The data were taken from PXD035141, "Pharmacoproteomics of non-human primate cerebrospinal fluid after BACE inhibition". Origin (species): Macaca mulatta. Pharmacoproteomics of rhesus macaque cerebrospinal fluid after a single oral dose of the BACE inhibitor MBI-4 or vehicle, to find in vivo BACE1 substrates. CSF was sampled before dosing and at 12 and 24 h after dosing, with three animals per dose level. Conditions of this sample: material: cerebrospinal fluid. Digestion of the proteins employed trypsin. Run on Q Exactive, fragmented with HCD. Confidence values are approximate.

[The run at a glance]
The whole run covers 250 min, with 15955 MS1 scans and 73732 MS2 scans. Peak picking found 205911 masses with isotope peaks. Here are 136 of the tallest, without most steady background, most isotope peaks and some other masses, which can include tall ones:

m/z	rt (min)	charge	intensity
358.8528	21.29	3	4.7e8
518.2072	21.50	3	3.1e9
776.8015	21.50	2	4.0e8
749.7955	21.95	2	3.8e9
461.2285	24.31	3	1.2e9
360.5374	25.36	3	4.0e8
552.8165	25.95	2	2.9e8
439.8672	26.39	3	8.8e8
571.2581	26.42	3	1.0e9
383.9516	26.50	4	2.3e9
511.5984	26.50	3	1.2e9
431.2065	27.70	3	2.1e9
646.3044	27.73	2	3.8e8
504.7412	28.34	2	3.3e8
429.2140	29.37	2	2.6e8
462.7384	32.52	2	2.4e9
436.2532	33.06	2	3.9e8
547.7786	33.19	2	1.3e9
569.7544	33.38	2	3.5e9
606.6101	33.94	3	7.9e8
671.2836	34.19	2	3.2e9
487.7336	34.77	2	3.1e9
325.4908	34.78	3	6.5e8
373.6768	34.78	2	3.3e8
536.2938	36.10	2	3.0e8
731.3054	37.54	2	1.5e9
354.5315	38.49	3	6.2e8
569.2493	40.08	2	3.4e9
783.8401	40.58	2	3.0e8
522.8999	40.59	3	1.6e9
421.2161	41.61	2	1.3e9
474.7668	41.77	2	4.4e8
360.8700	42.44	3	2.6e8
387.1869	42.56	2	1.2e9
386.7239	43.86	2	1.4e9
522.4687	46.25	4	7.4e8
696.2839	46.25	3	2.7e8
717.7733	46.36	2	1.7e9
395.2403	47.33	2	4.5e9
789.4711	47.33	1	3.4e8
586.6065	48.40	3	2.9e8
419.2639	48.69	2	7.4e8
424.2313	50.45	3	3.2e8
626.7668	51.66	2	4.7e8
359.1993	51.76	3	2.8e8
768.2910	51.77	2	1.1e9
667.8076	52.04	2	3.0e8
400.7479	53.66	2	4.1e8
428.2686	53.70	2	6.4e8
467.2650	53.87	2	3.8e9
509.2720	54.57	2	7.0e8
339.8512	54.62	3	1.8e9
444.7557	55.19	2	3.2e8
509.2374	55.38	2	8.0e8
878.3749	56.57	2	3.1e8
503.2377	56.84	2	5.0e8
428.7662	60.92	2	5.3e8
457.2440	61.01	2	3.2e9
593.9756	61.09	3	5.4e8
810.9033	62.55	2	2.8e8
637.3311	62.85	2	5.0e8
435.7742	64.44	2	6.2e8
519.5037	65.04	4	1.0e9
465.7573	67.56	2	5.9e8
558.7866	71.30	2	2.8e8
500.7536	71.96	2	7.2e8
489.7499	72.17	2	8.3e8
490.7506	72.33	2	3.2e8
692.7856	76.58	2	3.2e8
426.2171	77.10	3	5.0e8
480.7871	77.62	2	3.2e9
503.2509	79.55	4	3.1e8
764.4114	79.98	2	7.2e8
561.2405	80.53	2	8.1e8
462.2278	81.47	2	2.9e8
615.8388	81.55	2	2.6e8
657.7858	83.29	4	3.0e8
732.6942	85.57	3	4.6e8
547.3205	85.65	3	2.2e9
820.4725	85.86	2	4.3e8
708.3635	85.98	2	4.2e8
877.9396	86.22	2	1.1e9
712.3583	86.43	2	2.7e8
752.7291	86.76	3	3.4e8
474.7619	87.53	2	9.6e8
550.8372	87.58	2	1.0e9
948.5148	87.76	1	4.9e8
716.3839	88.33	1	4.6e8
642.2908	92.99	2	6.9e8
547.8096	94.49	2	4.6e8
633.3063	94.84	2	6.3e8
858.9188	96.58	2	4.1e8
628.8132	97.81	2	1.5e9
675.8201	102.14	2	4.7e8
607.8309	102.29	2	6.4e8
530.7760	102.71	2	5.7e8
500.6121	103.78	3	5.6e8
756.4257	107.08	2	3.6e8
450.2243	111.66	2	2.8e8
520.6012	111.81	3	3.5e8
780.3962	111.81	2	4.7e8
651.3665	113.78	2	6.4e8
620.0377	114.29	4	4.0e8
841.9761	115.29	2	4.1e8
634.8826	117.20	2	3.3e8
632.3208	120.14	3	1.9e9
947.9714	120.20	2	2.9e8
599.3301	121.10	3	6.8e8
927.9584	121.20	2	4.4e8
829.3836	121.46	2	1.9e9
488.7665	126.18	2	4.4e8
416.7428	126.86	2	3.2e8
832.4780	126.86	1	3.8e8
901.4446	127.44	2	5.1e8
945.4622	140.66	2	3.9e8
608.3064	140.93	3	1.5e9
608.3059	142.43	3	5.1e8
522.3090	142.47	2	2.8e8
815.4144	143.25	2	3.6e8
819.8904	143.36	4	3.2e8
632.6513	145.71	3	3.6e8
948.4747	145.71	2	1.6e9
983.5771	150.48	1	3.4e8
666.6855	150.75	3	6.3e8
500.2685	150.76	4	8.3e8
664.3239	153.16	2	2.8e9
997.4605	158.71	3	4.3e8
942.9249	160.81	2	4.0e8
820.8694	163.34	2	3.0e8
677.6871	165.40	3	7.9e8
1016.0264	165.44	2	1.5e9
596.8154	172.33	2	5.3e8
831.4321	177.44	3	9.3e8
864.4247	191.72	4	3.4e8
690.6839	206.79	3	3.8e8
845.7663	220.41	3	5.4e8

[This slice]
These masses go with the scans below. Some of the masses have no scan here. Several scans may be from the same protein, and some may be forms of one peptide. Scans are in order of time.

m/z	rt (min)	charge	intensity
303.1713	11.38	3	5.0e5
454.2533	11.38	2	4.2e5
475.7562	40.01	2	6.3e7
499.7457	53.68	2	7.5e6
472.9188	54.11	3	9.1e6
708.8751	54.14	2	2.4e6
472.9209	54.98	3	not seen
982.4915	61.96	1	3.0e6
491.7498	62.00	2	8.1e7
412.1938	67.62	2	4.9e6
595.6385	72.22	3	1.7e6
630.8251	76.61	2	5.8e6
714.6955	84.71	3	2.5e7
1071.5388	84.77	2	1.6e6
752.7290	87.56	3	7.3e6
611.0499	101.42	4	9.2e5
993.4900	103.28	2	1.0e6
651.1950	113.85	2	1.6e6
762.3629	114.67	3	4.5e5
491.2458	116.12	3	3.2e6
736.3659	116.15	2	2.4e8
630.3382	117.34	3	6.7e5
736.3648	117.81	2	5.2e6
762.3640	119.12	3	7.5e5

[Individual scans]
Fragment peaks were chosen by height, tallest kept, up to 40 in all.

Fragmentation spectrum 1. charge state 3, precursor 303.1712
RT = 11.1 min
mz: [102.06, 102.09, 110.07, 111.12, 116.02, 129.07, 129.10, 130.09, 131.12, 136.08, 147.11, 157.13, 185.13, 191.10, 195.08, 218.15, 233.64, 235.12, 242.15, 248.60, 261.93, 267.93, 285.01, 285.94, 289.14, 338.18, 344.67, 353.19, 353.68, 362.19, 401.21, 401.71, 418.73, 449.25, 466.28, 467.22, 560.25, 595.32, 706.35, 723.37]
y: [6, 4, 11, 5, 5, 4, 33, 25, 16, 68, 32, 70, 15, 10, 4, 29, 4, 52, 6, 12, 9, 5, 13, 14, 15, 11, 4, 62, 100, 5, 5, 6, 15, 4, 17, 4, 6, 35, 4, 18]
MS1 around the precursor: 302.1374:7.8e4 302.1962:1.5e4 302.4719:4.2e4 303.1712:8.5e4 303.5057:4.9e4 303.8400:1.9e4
Proposed sequence: ALQEYRK - very strong, 99%
Protein: Clusterin (CLU, A0A5F7ZJ02)
Peaks accounted for:
102.06  immonium E
129.10  y1-H2O
130.09  y1-NH3
136.08  immonium Y
147.11  y1
157.13  a2
185.13  b2
233.64  y3++
242.15  internal LQ
353.19  y5-H2O++
353.68  y5-NH3++
362.19  y5++
418.73  y6++
449.25  y3-NH3
466.28  y3
595.32  y4
706.35  y5-NH3
723.37  y5

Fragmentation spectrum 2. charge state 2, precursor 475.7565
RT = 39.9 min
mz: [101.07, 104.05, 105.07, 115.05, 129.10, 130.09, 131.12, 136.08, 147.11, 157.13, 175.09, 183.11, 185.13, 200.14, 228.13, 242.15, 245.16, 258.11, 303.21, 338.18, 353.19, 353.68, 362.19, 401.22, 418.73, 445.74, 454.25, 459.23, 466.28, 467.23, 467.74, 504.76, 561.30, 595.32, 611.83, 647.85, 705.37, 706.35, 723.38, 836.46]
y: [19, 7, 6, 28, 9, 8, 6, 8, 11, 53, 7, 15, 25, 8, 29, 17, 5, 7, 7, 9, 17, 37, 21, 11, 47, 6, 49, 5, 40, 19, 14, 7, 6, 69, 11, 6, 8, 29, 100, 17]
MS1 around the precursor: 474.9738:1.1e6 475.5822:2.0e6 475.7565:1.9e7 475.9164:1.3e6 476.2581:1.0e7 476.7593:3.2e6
Compared with scan 1, the neutral mass is about 43.01 Da heavier. The peaks in common include scan 1's y1, y3, y4, y5, y5++ and y6++. Moved by the same mass: scan 1's b2 to 228.13.
Proposed sequence: [Carbamyl]-ALQEYRK - moderate, 80%
Protein: Clusterin (CLU, A0A5F7ZJ02), if the peptide is right
Peaks accounted for:
101.07  immonium Q
115.05  b1
129.10  y1-H2O
130.09  y1-NH3
136.08  immonium Y
147.11  y1
200.14  a2
228.13  b2
242.15  internal LQ
258.11  internal QE
303.21  y2
338.18  b3-H2O
353.19  y5-H2O++
353.68  y5-NH3++
362.19  y5++
418.73  y6++
466.28  y3
467.23  b4-H2O
595.32  y4
705.37  y5-H2O
706.35  y5-NH3
723.38  y5
836.46  y6

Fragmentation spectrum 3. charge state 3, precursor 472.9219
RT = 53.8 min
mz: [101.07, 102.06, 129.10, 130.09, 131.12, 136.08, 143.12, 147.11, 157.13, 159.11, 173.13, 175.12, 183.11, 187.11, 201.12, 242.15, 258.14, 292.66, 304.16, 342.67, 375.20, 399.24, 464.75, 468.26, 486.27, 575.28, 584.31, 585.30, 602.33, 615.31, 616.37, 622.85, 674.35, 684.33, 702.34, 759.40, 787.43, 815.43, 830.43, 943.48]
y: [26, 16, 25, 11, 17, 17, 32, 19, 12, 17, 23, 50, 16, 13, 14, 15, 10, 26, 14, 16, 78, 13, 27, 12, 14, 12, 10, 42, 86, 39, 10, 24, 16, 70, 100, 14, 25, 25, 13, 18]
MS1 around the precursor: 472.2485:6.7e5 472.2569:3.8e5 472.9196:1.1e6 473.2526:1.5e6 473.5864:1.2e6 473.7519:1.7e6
Proposed sequence: RELSESLQVAER - very strong, 99%
Protein: Clusterin (CLU, A0A5F7ZJ02)
Peaks accounted for:
101.07  immonium Q
102.06  immonium E
173.13  internal LS-CO
175.12  y1
183.11  internal LS-H2O
201.12  internal LS
242.15  internal LQ
292.66  y5-H2O++
304.16  y2
342.67  b6-H2O++
375.20  y3
399.24  b3
468.26  b4-H2O
486.27  b4
584.31  y5-H2O
585.30  y5-NH3
602.33  y5
615.31  b5
674.35  a6
684.33  b6-H2O
702.34  b6
787.43  a7
815.43  b7
943.48  b8

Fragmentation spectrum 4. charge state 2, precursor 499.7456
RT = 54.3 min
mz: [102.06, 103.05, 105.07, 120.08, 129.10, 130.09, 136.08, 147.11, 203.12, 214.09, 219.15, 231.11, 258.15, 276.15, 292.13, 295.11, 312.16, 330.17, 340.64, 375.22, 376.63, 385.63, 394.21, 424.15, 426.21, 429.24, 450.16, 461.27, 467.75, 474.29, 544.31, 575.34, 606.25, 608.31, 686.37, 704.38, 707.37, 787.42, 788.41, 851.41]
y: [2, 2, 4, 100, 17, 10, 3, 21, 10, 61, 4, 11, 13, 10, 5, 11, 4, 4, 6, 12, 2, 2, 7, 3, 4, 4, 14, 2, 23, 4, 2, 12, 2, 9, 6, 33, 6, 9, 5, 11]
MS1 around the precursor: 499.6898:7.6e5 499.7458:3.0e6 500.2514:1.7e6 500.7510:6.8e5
Proposed sequence: FM[Oxidation]ETVVEK - very strong, 99%
Protein: Clusterin (CLU, A0A5F7ZJ02)
Peaks accounted for:
102.06  immonium E
120.08  immonium F
129.10  y1-H2O
130.09  y1-NH3
147.11  y1
231.11  b2-CH4SO
258.15  y2-H2O
276.15  y2
295.11  b2
312.16  internal ETV-H2O
330.17  internal ETV
375.22  y3
394.21  y7-CH4SO++
424.15  b3
426.21  y7++
429.24  internal ETVV
467.75  precursor-CH4SO++
474.29  y4
575.34  y5
606.25  b5-H2O
686.37  y6-H2O
704.38  y6
787.42  y7-CH4SO
851.41  y7

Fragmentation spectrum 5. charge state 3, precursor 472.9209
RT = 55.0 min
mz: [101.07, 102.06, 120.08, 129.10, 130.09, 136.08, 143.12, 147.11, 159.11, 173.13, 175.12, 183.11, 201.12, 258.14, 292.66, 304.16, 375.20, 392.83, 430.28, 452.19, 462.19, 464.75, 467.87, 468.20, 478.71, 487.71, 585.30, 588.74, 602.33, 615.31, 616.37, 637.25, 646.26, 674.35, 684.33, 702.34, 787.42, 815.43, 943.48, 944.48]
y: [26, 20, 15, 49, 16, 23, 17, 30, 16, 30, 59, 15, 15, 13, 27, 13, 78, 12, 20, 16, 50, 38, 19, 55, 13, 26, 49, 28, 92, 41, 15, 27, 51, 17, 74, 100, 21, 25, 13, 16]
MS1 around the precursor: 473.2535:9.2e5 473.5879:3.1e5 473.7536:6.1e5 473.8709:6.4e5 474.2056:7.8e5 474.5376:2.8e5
Same precursor as scan 3. Shared peaks include scan 3's b5, b6, b7, b8, y1, y2, y3 and y5.
Proposed sequence: RELSESLQVAER - very strong, 99%
Protein: Clusterin (CLU, A0A5F7ZJ02)
Peaks accounted for:
101.07  immonium Q
102.06  immonium E
173.13  internal LS-CO
175.12  y1
183.11  internal LS-H2O
201.12  internal LS
292.66  y5-H2O++
304.16  y2
375.20  y3
585.30  y5-NH3
602.33  y5
615.31  b5
674.35  a6
684.33  b6-H2O
702.34  b6
787.42  a7
815.43  b7
943.48  b8

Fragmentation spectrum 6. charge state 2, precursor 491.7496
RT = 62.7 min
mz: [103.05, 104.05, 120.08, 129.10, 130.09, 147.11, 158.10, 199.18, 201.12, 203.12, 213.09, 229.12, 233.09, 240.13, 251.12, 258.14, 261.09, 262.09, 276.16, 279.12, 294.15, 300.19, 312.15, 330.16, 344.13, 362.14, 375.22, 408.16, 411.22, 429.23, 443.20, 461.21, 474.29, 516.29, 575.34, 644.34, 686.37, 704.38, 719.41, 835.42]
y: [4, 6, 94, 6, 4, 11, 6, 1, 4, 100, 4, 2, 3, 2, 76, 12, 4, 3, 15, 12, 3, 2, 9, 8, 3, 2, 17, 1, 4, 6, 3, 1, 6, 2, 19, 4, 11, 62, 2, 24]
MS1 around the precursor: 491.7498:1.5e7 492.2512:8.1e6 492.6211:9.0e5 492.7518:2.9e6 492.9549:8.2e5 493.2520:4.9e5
Compared with scan 4, the neutral mass is about 15.99 Da lighter. Shared peaks include scan 4's y1, y2, y3, y4, y5 and y6. Shifted by that mass: scan 4's b2 to 279.12, b3 to 408.16, y7 to 835.42.
Proposed sequence: FMETVVEK - very strong, 99%
Protein: Clusterin (CLU, A0A5F7ZJ02)
Peaks accounted for:
104.05  immonium M
120.08  immonium F
129.10  y1-H2O
130.09  y1-NH3
147.11  y1
201.12  internal TV
229.12  internal VE
233.09  internal ME-CO
251.12  a2
258.14  y2-H2O
261.09  internal ME
276.16  y2
279.12  b2
300.19  internal TVV
312.15  internal ETV-H2O
330.16  internal ETV
344.13  internal MET-H2O
362.14  internal MET
375.22  y3
408.16  b3
429.23  internal ETVV
461.21  internal METV
474.29  y4
575.34  y5
686.37  y6-H2O
704.38  y6
835.42  y7

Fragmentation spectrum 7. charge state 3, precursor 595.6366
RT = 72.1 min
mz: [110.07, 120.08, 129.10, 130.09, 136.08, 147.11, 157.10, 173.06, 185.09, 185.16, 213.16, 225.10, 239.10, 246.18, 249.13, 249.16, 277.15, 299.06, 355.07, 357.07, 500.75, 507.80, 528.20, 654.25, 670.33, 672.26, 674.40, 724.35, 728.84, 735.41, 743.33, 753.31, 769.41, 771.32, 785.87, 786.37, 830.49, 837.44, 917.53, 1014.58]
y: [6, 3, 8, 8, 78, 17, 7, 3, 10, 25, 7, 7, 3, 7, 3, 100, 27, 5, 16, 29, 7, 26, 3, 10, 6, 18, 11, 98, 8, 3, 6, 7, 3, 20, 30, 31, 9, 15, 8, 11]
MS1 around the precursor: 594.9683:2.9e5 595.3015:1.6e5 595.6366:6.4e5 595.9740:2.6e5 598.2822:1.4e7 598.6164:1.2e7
Proposed sequence: SHTSDSGVPSGVTEVVVK - very strong, 99%
Protein: Clusterin (CLU, A0A5F7ZJ02)
Peaks accounted for:
110.07  immonium H
129.10  y1-H2O
130.09  y1-NH3
147.11  y1
225.10  b2
246.18  y2
507.80  y10++
528.20  b5
654.25  b7-H2O
672.26  b7
674.40  y6
743.33  a8
753.31  b8-H2O
771.32  b8
830.49  y8
917.53  y9
1014.58  y10

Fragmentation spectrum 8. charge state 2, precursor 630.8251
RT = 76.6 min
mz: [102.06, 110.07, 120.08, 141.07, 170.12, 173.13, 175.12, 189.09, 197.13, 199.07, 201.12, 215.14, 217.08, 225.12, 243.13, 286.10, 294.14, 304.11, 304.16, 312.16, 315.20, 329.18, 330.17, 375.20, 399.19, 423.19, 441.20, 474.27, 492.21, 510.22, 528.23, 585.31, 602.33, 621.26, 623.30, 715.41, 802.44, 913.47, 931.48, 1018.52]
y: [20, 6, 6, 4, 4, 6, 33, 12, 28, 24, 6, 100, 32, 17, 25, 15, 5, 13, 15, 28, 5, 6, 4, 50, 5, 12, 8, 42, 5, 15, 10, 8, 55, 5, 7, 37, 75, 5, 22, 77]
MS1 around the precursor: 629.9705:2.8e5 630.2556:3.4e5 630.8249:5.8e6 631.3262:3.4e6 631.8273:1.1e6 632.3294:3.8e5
Compared with scan 5, this peptide measures about 156.11 Da lighter. The peaks in common include scan 5's y1, y2, y3 and y5.
Proposed sequence: ELSESLQVAER - very strong, 99%
Protein: Clusterin (CLU, A0A5F7ZJ02)
Peaks accounted for:
102.06  a1
173.13  internal LS-CO
175.12  y1
189.09  internal SE-CO
199.07  internal SE-H2O
201.12  internal LS
215.14  a2
217.08  internal SE
225.12  b2-H2O
243.13  b2
286.10  internal SES-H2O
304.11  internal SES
304.16  y2
312.16  b3-H2O
329.18  internal SLQ
330.17  b3
375.20  y3
441.20  b4-H2O
474.27  y4
528.23  b5-H2O
602.33  y5
715.41  y6
802.44  y7
913.47  y8-H2O
931.48  y8
1018.52  y9

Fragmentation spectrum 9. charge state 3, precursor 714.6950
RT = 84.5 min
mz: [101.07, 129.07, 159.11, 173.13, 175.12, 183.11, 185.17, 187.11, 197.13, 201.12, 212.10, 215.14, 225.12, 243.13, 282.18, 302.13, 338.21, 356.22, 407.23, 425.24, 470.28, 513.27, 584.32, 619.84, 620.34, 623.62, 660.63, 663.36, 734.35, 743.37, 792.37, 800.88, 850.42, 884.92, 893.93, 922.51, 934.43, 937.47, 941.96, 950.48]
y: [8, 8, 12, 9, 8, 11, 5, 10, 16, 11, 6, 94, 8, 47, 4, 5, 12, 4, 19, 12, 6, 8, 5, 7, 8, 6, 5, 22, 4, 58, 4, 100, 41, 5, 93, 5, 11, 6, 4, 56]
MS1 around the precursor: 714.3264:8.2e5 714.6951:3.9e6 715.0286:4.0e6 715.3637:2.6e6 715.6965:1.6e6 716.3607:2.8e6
Proposed sequence: EILSVDC[Carbamidomethyl]SANNPAQAQLRR - very strong, 99%
Protein: Clusterin (CLU, A0A5F7ZJ02)
Peaks accounted for:
101.07  immonium Q
159.11  internal SV-CO
173.13  internal LS-CO
175.12  y1
183.11  internal LS-H2O
187.11  internal SV
201.12  internal LS
212.10  internal NP
215.14  a2
225.12  b2-H2O
243.13  b2
302.13  internal SVD
338.21  b3-H2O
356.22  b3
425.24  b4-H2O
470.28  y8++
584.32  y10++
619.84  y11++
620.34  y11++ isotope
663.36  y12++
743.37  y13++
792.37  y14-NH3++
800.88  y14++
850.42  y15++
884.92  y16-H2O++
893.93  y16++
941.96  y17-NH3++
950.48  y17++

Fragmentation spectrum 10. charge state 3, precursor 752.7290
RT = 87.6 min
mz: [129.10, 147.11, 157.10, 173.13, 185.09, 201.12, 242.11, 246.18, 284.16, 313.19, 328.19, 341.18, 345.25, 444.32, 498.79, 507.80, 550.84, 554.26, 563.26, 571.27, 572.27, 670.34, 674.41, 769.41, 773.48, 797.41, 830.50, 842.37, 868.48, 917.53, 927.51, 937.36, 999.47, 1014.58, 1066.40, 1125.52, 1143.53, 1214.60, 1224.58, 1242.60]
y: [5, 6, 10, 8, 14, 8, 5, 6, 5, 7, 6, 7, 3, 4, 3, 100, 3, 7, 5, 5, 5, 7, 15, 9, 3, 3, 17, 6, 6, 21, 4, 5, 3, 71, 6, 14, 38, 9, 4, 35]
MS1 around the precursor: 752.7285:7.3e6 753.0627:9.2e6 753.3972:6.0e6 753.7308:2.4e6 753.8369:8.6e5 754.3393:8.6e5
Compared with scan 7, this peptide measures about 471.28 Da heavier. The peaks in common include that scan's y1, y2, y6, y8, y9, y10 and y10++. Shifted by that mass: scan 7's b5 to 999.47 (b10 here), b7 to 1143.53 (b12 here), b8 to 1242.60 (b13 here).
Proposed sequence: VTTVASHTSDSGVPSGVTEVVVK - very strong, 99%
Protein: Clusterin (CLU, A0A5F7ZJ02)
Peaks accounted for:
129.10  y1-H2O
147.11  y1
157.10  internal GV
173.13  y3++
185.09  internal PS
201.12  b2
242.11  internal PSG
246.18  y2
284.16  b3-H2O
328.19  internal EVV
341.18  internal SGVP
345.25  y3
444.32  y4
498.79  y10-H2O++
507.80  y10++
563.26  b12-H2O++
571.27  internal PSGVTE
572.27  b12++
674.41  y6
773.48  y7
797.41  b8
830.50  y8
917.53  y9
999.47  b10
1014.58  y10
1125.52  b12-H2O
1143.53  b12
1214.60  a13
1224.58  b13-H2O
1242.60  b13

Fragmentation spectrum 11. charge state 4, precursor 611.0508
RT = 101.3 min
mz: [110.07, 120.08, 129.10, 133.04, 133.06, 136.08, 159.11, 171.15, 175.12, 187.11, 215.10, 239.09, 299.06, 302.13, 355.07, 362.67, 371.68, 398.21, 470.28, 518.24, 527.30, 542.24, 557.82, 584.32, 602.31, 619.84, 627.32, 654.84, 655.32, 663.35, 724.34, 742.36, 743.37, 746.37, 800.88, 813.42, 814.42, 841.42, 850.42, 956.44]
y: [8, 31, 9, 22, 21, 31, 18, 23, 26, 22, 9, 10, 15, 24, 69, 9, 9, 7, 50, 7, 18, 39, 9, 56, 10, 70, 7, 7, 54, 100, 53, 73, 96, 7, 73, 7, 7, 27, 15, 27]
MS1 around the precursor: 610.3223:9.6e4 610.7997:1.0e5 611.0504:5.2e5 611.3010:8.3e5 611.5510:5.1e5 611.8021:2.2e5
Against scan 9, this peptide measures about 299.11 Da heavier. The peaks in common include scan 9's y1, y8++, y10++, y11++, y12++, y13++, y14++ and y15++. Moved by the same mass: that scan's b2 to 542.24 (b4 here), b3 to 655.32 (b5 here).
Proposed sequence: C[Pyro-carbamidomethyl]REILSVDC[Carbamidomethyl]SANNPAQAQLRR - moderate, 70%
Protein: Clusterin (CLU, A0A5F7ZJ02), if the peptide is right
Peaks accounted for:
133.04  immonium C(cam)
159.11  internal SV-CO
175.12  y1
187.11  internal SV
215.10  internal VD
302.13  internal SVD
362.67  b6-H2O++
371.68  b6++
470.28  y8++
527.30  y9++
542.24  b4
584.32  y10++
619.84  y11++
627.32  a5
654.84  y12-NH3++
655.32  b5
663.35  y12++
724.34  b6-H2O
742.36  b6
743.37  y13++
800.88  y14++
841.42  b7
850.42  y15++
956.44  b8

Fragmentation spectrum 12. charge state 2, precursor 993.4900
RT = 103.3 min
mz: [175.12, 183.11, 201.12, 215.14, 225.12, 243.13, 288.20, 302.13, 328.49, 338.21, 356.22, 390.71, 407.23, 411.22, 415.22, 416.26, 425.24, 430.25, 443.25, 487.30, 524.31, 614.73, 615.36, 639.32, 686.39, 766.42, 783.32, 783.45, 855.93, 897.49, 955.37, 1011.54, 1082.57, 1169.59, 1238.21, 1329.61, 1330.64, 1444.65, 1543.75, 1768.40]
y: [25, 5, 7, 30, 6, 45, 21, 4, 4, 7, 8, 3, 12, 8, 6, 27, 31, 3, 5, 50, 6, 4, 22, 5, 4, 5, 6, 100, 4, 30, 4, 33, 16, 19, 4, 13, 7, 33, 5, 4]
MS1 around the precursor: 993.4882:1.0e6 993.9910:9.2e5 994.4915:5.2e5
Relative to scan 9, the neutral mass is about 156.10 Da lighter. Recurring here: that scan's b2, b3 and y1.
Proposed sequence: EILSVDC[Carbamidomethyl]SANNPAQAQLR - very strong, 99%
Protein: Clusterin (CLU, A0A5F7ZJ02)
Peaks accounted for:
175.12  y1
183.11  internal LS-H2O
201.12  internal LS
215.14  a2
225.12  b2-H2O
243.13  b2
288.20  y2
302.13  internal SVD
338.21  b3-H2O
356.22  b3
415.22  internal LSVD
416.26  y3
425.24  b4-H2O
443.25  b4
487.30  y4
524.31  b5-H2O
615.36  y5
639.32  b6-H2O
686.39  y6
766.42  y7-NH3
783.45  y7
897.49  y8
1011.54  y9
1082.57  y10
1169.59  y11
1329.61  y12
1444.65  y13

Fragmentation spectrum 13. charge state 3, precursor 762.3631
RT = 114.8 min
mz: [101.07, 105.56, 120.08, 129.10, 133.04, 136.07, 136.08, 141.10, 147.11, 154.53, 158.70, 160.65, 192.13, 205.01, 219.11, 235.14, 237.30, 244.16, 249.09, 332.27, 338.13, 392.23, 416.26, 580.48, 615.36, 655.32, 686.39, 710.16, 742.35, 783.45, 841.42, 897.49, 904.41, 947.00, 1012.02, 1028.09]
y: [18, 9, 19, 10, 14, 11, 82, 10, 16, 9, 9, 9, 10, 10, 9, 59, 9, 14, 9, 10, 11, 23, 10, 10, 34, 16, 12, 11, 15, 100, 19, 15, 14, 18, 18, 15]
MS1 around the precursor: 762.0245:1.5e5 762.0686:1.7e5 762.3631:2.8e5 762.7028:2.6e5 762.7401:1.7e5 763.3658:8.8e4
Proposed sequence: C[Pyro-carbamidomethyl]REILSVDC[Carbamidomethyl]SANNPAQAQLR - very weak, 35%
Protein: Clusterin (CLU, A0A5F7ZJ02), if the peptide is right
Peaks accounted for:
101.07  immonium Q
133.04  immonium C(cam)
392.23  y7++
416.26  y3
615.36  y5
655.32  b5
686.39  y6
742.35  b6
783.45  y7
841.42  b7
897.49  y8

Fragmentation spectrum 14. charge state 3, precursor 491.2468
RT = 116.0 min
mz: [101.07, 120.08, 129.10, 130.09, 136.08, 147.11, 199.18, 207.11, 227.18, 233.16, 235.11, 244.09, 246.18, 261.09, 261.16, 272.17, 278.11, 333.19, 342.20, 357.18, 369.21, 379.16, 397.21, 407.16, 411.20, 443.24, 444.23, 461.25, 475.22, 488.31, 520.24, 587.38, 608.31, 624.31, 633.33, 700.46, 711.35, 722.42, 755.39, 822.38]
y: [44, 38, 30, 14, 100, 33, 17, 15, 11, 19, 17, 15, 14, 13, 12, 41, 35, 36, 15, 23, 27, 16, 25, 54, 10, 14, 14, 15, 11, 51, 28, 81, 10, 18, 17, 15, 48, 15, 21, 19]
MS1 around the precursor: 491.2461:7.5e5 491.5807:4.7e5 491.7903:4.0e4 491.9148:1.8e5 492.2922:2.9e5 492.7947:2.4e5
Proposed sequence: YNELLQSYQWK - very strong, 99%
Protein: Clusterin (CLU, A0A5F7ZJ02)
Peaks accounted for:
101.07  immonium Q
129.10  y1-H2O
130.09  y1-NH3
136.08  immonium Y
147.11  y1
199.18  internal LL-CO
227.18  internal LL
244.09  internal NE
261.09  b2-NH3
278.11  b2
333.19  y2
357.18  internal NEL
379.16  a3
407.16  b3
411.20  y6-H2O++
443.24  y3-H2O
444.23  y3-NH3
461.25  y3
520.24  b4
624.31  y4
633.33  b5
711.35  y5
822.38  y6-NH3

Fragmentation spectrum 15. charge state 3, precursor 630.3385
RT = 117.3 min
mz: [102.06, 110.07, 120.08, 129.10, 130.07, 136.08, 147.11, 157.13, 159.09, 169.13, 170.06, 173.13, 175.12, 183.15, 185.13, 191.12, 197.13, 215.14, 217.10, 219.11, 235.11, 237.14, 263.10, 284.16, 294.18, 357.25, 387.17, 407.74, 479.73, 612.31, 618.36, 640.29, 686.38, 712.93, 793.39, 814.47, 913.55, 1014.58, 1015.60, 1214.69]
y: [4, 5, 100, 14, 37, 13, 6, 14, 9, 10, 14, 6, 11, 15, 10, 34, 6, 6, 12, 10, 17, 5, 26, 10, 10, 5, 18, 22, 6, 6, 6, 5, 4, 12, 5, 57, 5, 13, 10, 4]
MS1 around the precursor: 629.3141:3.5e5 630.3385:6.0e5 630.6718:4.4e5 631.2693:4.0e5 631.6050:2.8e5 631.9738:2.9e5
Proposed sequence: FDSDPITVTVPVEVSRK - very strong, 99%
Protein: Clusterin (CLU, A0A5F7ZJ02)
Peaks accounted for:
102.06  immonium E
120.08  immonium F
129.10  y1-H2O
147.11  y1
169.13  internal VP-CO
197.13  internal VP
215.14  internal IT
235.11  a2
263.10  b2
407.74  y7++
618.36  y5
712.93  y13++
814.47  y7
913.55  y8
1014.58  y9
1214.69  y11

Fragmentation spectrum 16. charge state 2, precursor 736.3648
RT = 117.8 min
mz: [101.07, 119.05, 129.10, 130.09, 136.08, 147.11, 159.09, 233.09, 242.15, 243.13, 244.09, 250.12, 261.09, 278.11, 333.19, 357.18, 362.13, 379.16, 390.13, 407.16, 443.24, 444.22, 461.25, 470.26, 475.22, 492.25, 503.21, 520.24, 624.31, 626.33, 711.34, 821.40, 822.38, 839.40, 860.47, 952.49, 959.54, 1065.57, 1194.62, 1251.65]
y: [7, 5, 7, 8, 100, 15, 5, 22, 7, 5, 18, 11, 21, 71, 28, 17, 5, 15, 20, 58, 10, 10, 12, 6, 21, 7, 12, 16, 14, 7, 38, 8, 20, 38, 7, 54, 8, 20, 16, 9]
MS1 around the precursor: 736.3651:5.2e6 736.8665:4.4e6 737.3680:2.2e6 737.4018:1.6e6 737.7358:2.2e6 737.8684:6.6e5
The same neutral mass as scan 14, at another charge, but 2 min later. The peaks in common include scan 14's b2, b3, b4, y1, y2, y3, y4 and y5.
Proposed sequence: YNELLQSYQWK - very strong, 99%
Protein: Clusterin (CLU, A0A5F7ZJ02)
Peaks accounted for:
101.07  immonium Q
129.10  y1-H2O
130.09  y1-NH3
136.08  immonium Y
147.11  y1
159.09  immonium W
242.15  internal LQ
243.13  internal EL
244.09  internal NE
250.12  a2
261.09  b2-NH3
278.11  b2
333.19  y2
357.18  internal NEL
379.16  a3
390.13  b3-NH3
407.16  b3
443.24  y3-H2O
444.22  y3-NH3
461.25  y3
470.26  internal NELL
492.25  a4
503.21  b4-NH3
520.24  b4
624.31  y4
711.34  y5
821.40  y6-H2O
822.38  y6-NH3
839.40  y6
952.49  y7
1065.57  y8
1194.62  y9

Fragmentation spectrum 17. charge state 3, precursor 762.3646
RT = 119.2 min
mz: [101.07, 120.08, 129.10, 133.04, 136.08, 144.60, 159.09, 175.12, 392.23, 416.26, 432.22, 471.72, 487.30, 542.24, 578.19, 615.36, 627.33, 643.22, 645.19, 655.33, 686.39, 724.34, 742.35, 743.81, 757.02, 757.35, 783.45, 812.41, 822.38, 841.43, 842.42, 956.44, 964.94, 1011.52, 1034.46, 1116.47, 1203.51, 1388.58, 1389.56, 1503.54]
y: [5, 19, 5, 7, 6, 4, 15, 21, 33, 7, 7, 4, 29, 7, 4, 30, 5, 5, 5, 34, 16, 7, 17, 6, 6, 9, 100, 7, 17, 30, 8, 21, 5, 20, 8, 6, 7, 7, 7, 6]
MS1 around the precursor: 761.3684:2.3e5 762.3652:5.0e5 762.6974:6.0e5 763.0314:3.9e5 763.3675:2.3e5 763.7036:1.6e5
Against scan 12, the neutral mass is about 299.11 Da heavier. Recurring here: scan 12's y1, y3, y4, y5, y6, y7 and y9. Moved by the same mass: scan 12's b2 to 542.24 (b4 here), b3 to 655.33 (b5 here), b4 to 742.35 (b6 here).
Proposed sequence: C[Pyro-carbamidomethyl]REILSVDC[Carbamidomethyl]SANNPAQAQLR - moderate, 70%
Protein: Clusterin (CLU, A0A5F7ZJ02), if the peptide is right
Peaks accounted for:
101.07  immonium Q
133.04  immonium C(cam)
175.12  y1
392.23  y7++
416.26  y3
487.30  y4
542.24  b4
615.36  y5
627.33  a5
655.33  b5
686.39  y6
724.34  b6-H2O
742.35  b6
783.45  y7
841.43  b7
956.44  b8
1011.52  y9
1116.47  b9
1203.51  b10
1388.58  b12

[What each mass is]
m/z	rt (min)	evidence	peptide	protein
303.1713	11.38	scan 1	ALQEYRK	CLU
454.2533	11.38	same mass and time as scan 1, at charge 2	ALQEYRK	CLU
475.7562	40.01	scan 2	[Carbamyl]-ALQEYRK (uncertain)	CLU, if the peptide is right
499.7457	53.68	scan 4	FM[Oxidation]ETVVEK	CLU
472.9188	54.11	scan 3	RELSESLQVAER	CLU
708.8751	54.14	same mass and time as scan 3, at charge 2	RELSESLQVAER	CLU
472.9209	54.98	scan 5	RELSESLQVAER	CLU
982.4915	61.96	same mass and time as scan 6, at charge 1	FMETVVEK	CLU
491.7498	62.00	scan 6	FMETVVEK	CLU
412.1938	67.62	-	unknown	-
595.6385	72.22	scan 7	SHTSDSGVPSGVTEVVVK	CLU
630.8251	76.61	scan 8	ELSESLQVAER	CLU
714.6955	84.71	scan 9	EILSVDC[Carbamidomethyl]SANNPAQAQLRR	CLU
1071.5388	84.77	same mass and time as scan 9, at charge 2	EILSVDC[Carbamidomethyl]SANNPAQAQLRR	CLU
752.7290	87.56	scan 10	VTTVASHTSDSGVPSGVTEVVVK	CLU
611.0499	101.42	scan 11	C[Pyro-carbamidomethyl]REILSVDC[Carbamidomethyl]SANNPAQAQLRR (uncertain)	CLU, if the peptide is right
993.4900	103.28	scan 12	EILSVDC[Carbamidomethyl]SANNPAQAQLR	CLU
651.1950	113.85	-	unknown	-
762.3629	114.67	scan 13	C[Pyro-carbamidomethyl]REILSVDC[Carbamidomethyl]SANNPAQAQLR (only a guess)	CLU, if the peptide is right
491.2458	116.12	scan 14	YNELLQSYQWK	CLU
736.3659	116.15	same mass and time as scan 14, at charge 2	YNELLQSYQWK	CLU
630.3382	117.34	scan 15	FDSDPITVTVPVEVSRK	CLU
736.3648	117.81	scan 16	YNELLQSYQWK	CLU
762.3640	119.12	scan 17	C[Pyro-carbamidomethyl]REILSVDC[Carbamidomethyl]SANNPAQAQLR (uncertain)	CLU, if the peptide is right

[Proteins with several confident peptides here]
- Scans 1, 3, 4, 5, 6, 7, 8, 9, 10, 12, 14, 15 and 16: 10 peptides of Clusterin (CLU, A0A5F7ZJ02). These scans cover residues 347-376, 381-391, 426-448, 450-466 and 470-484 of its 489 residues. Scans 2, 11, 13 and 17 may belong here too.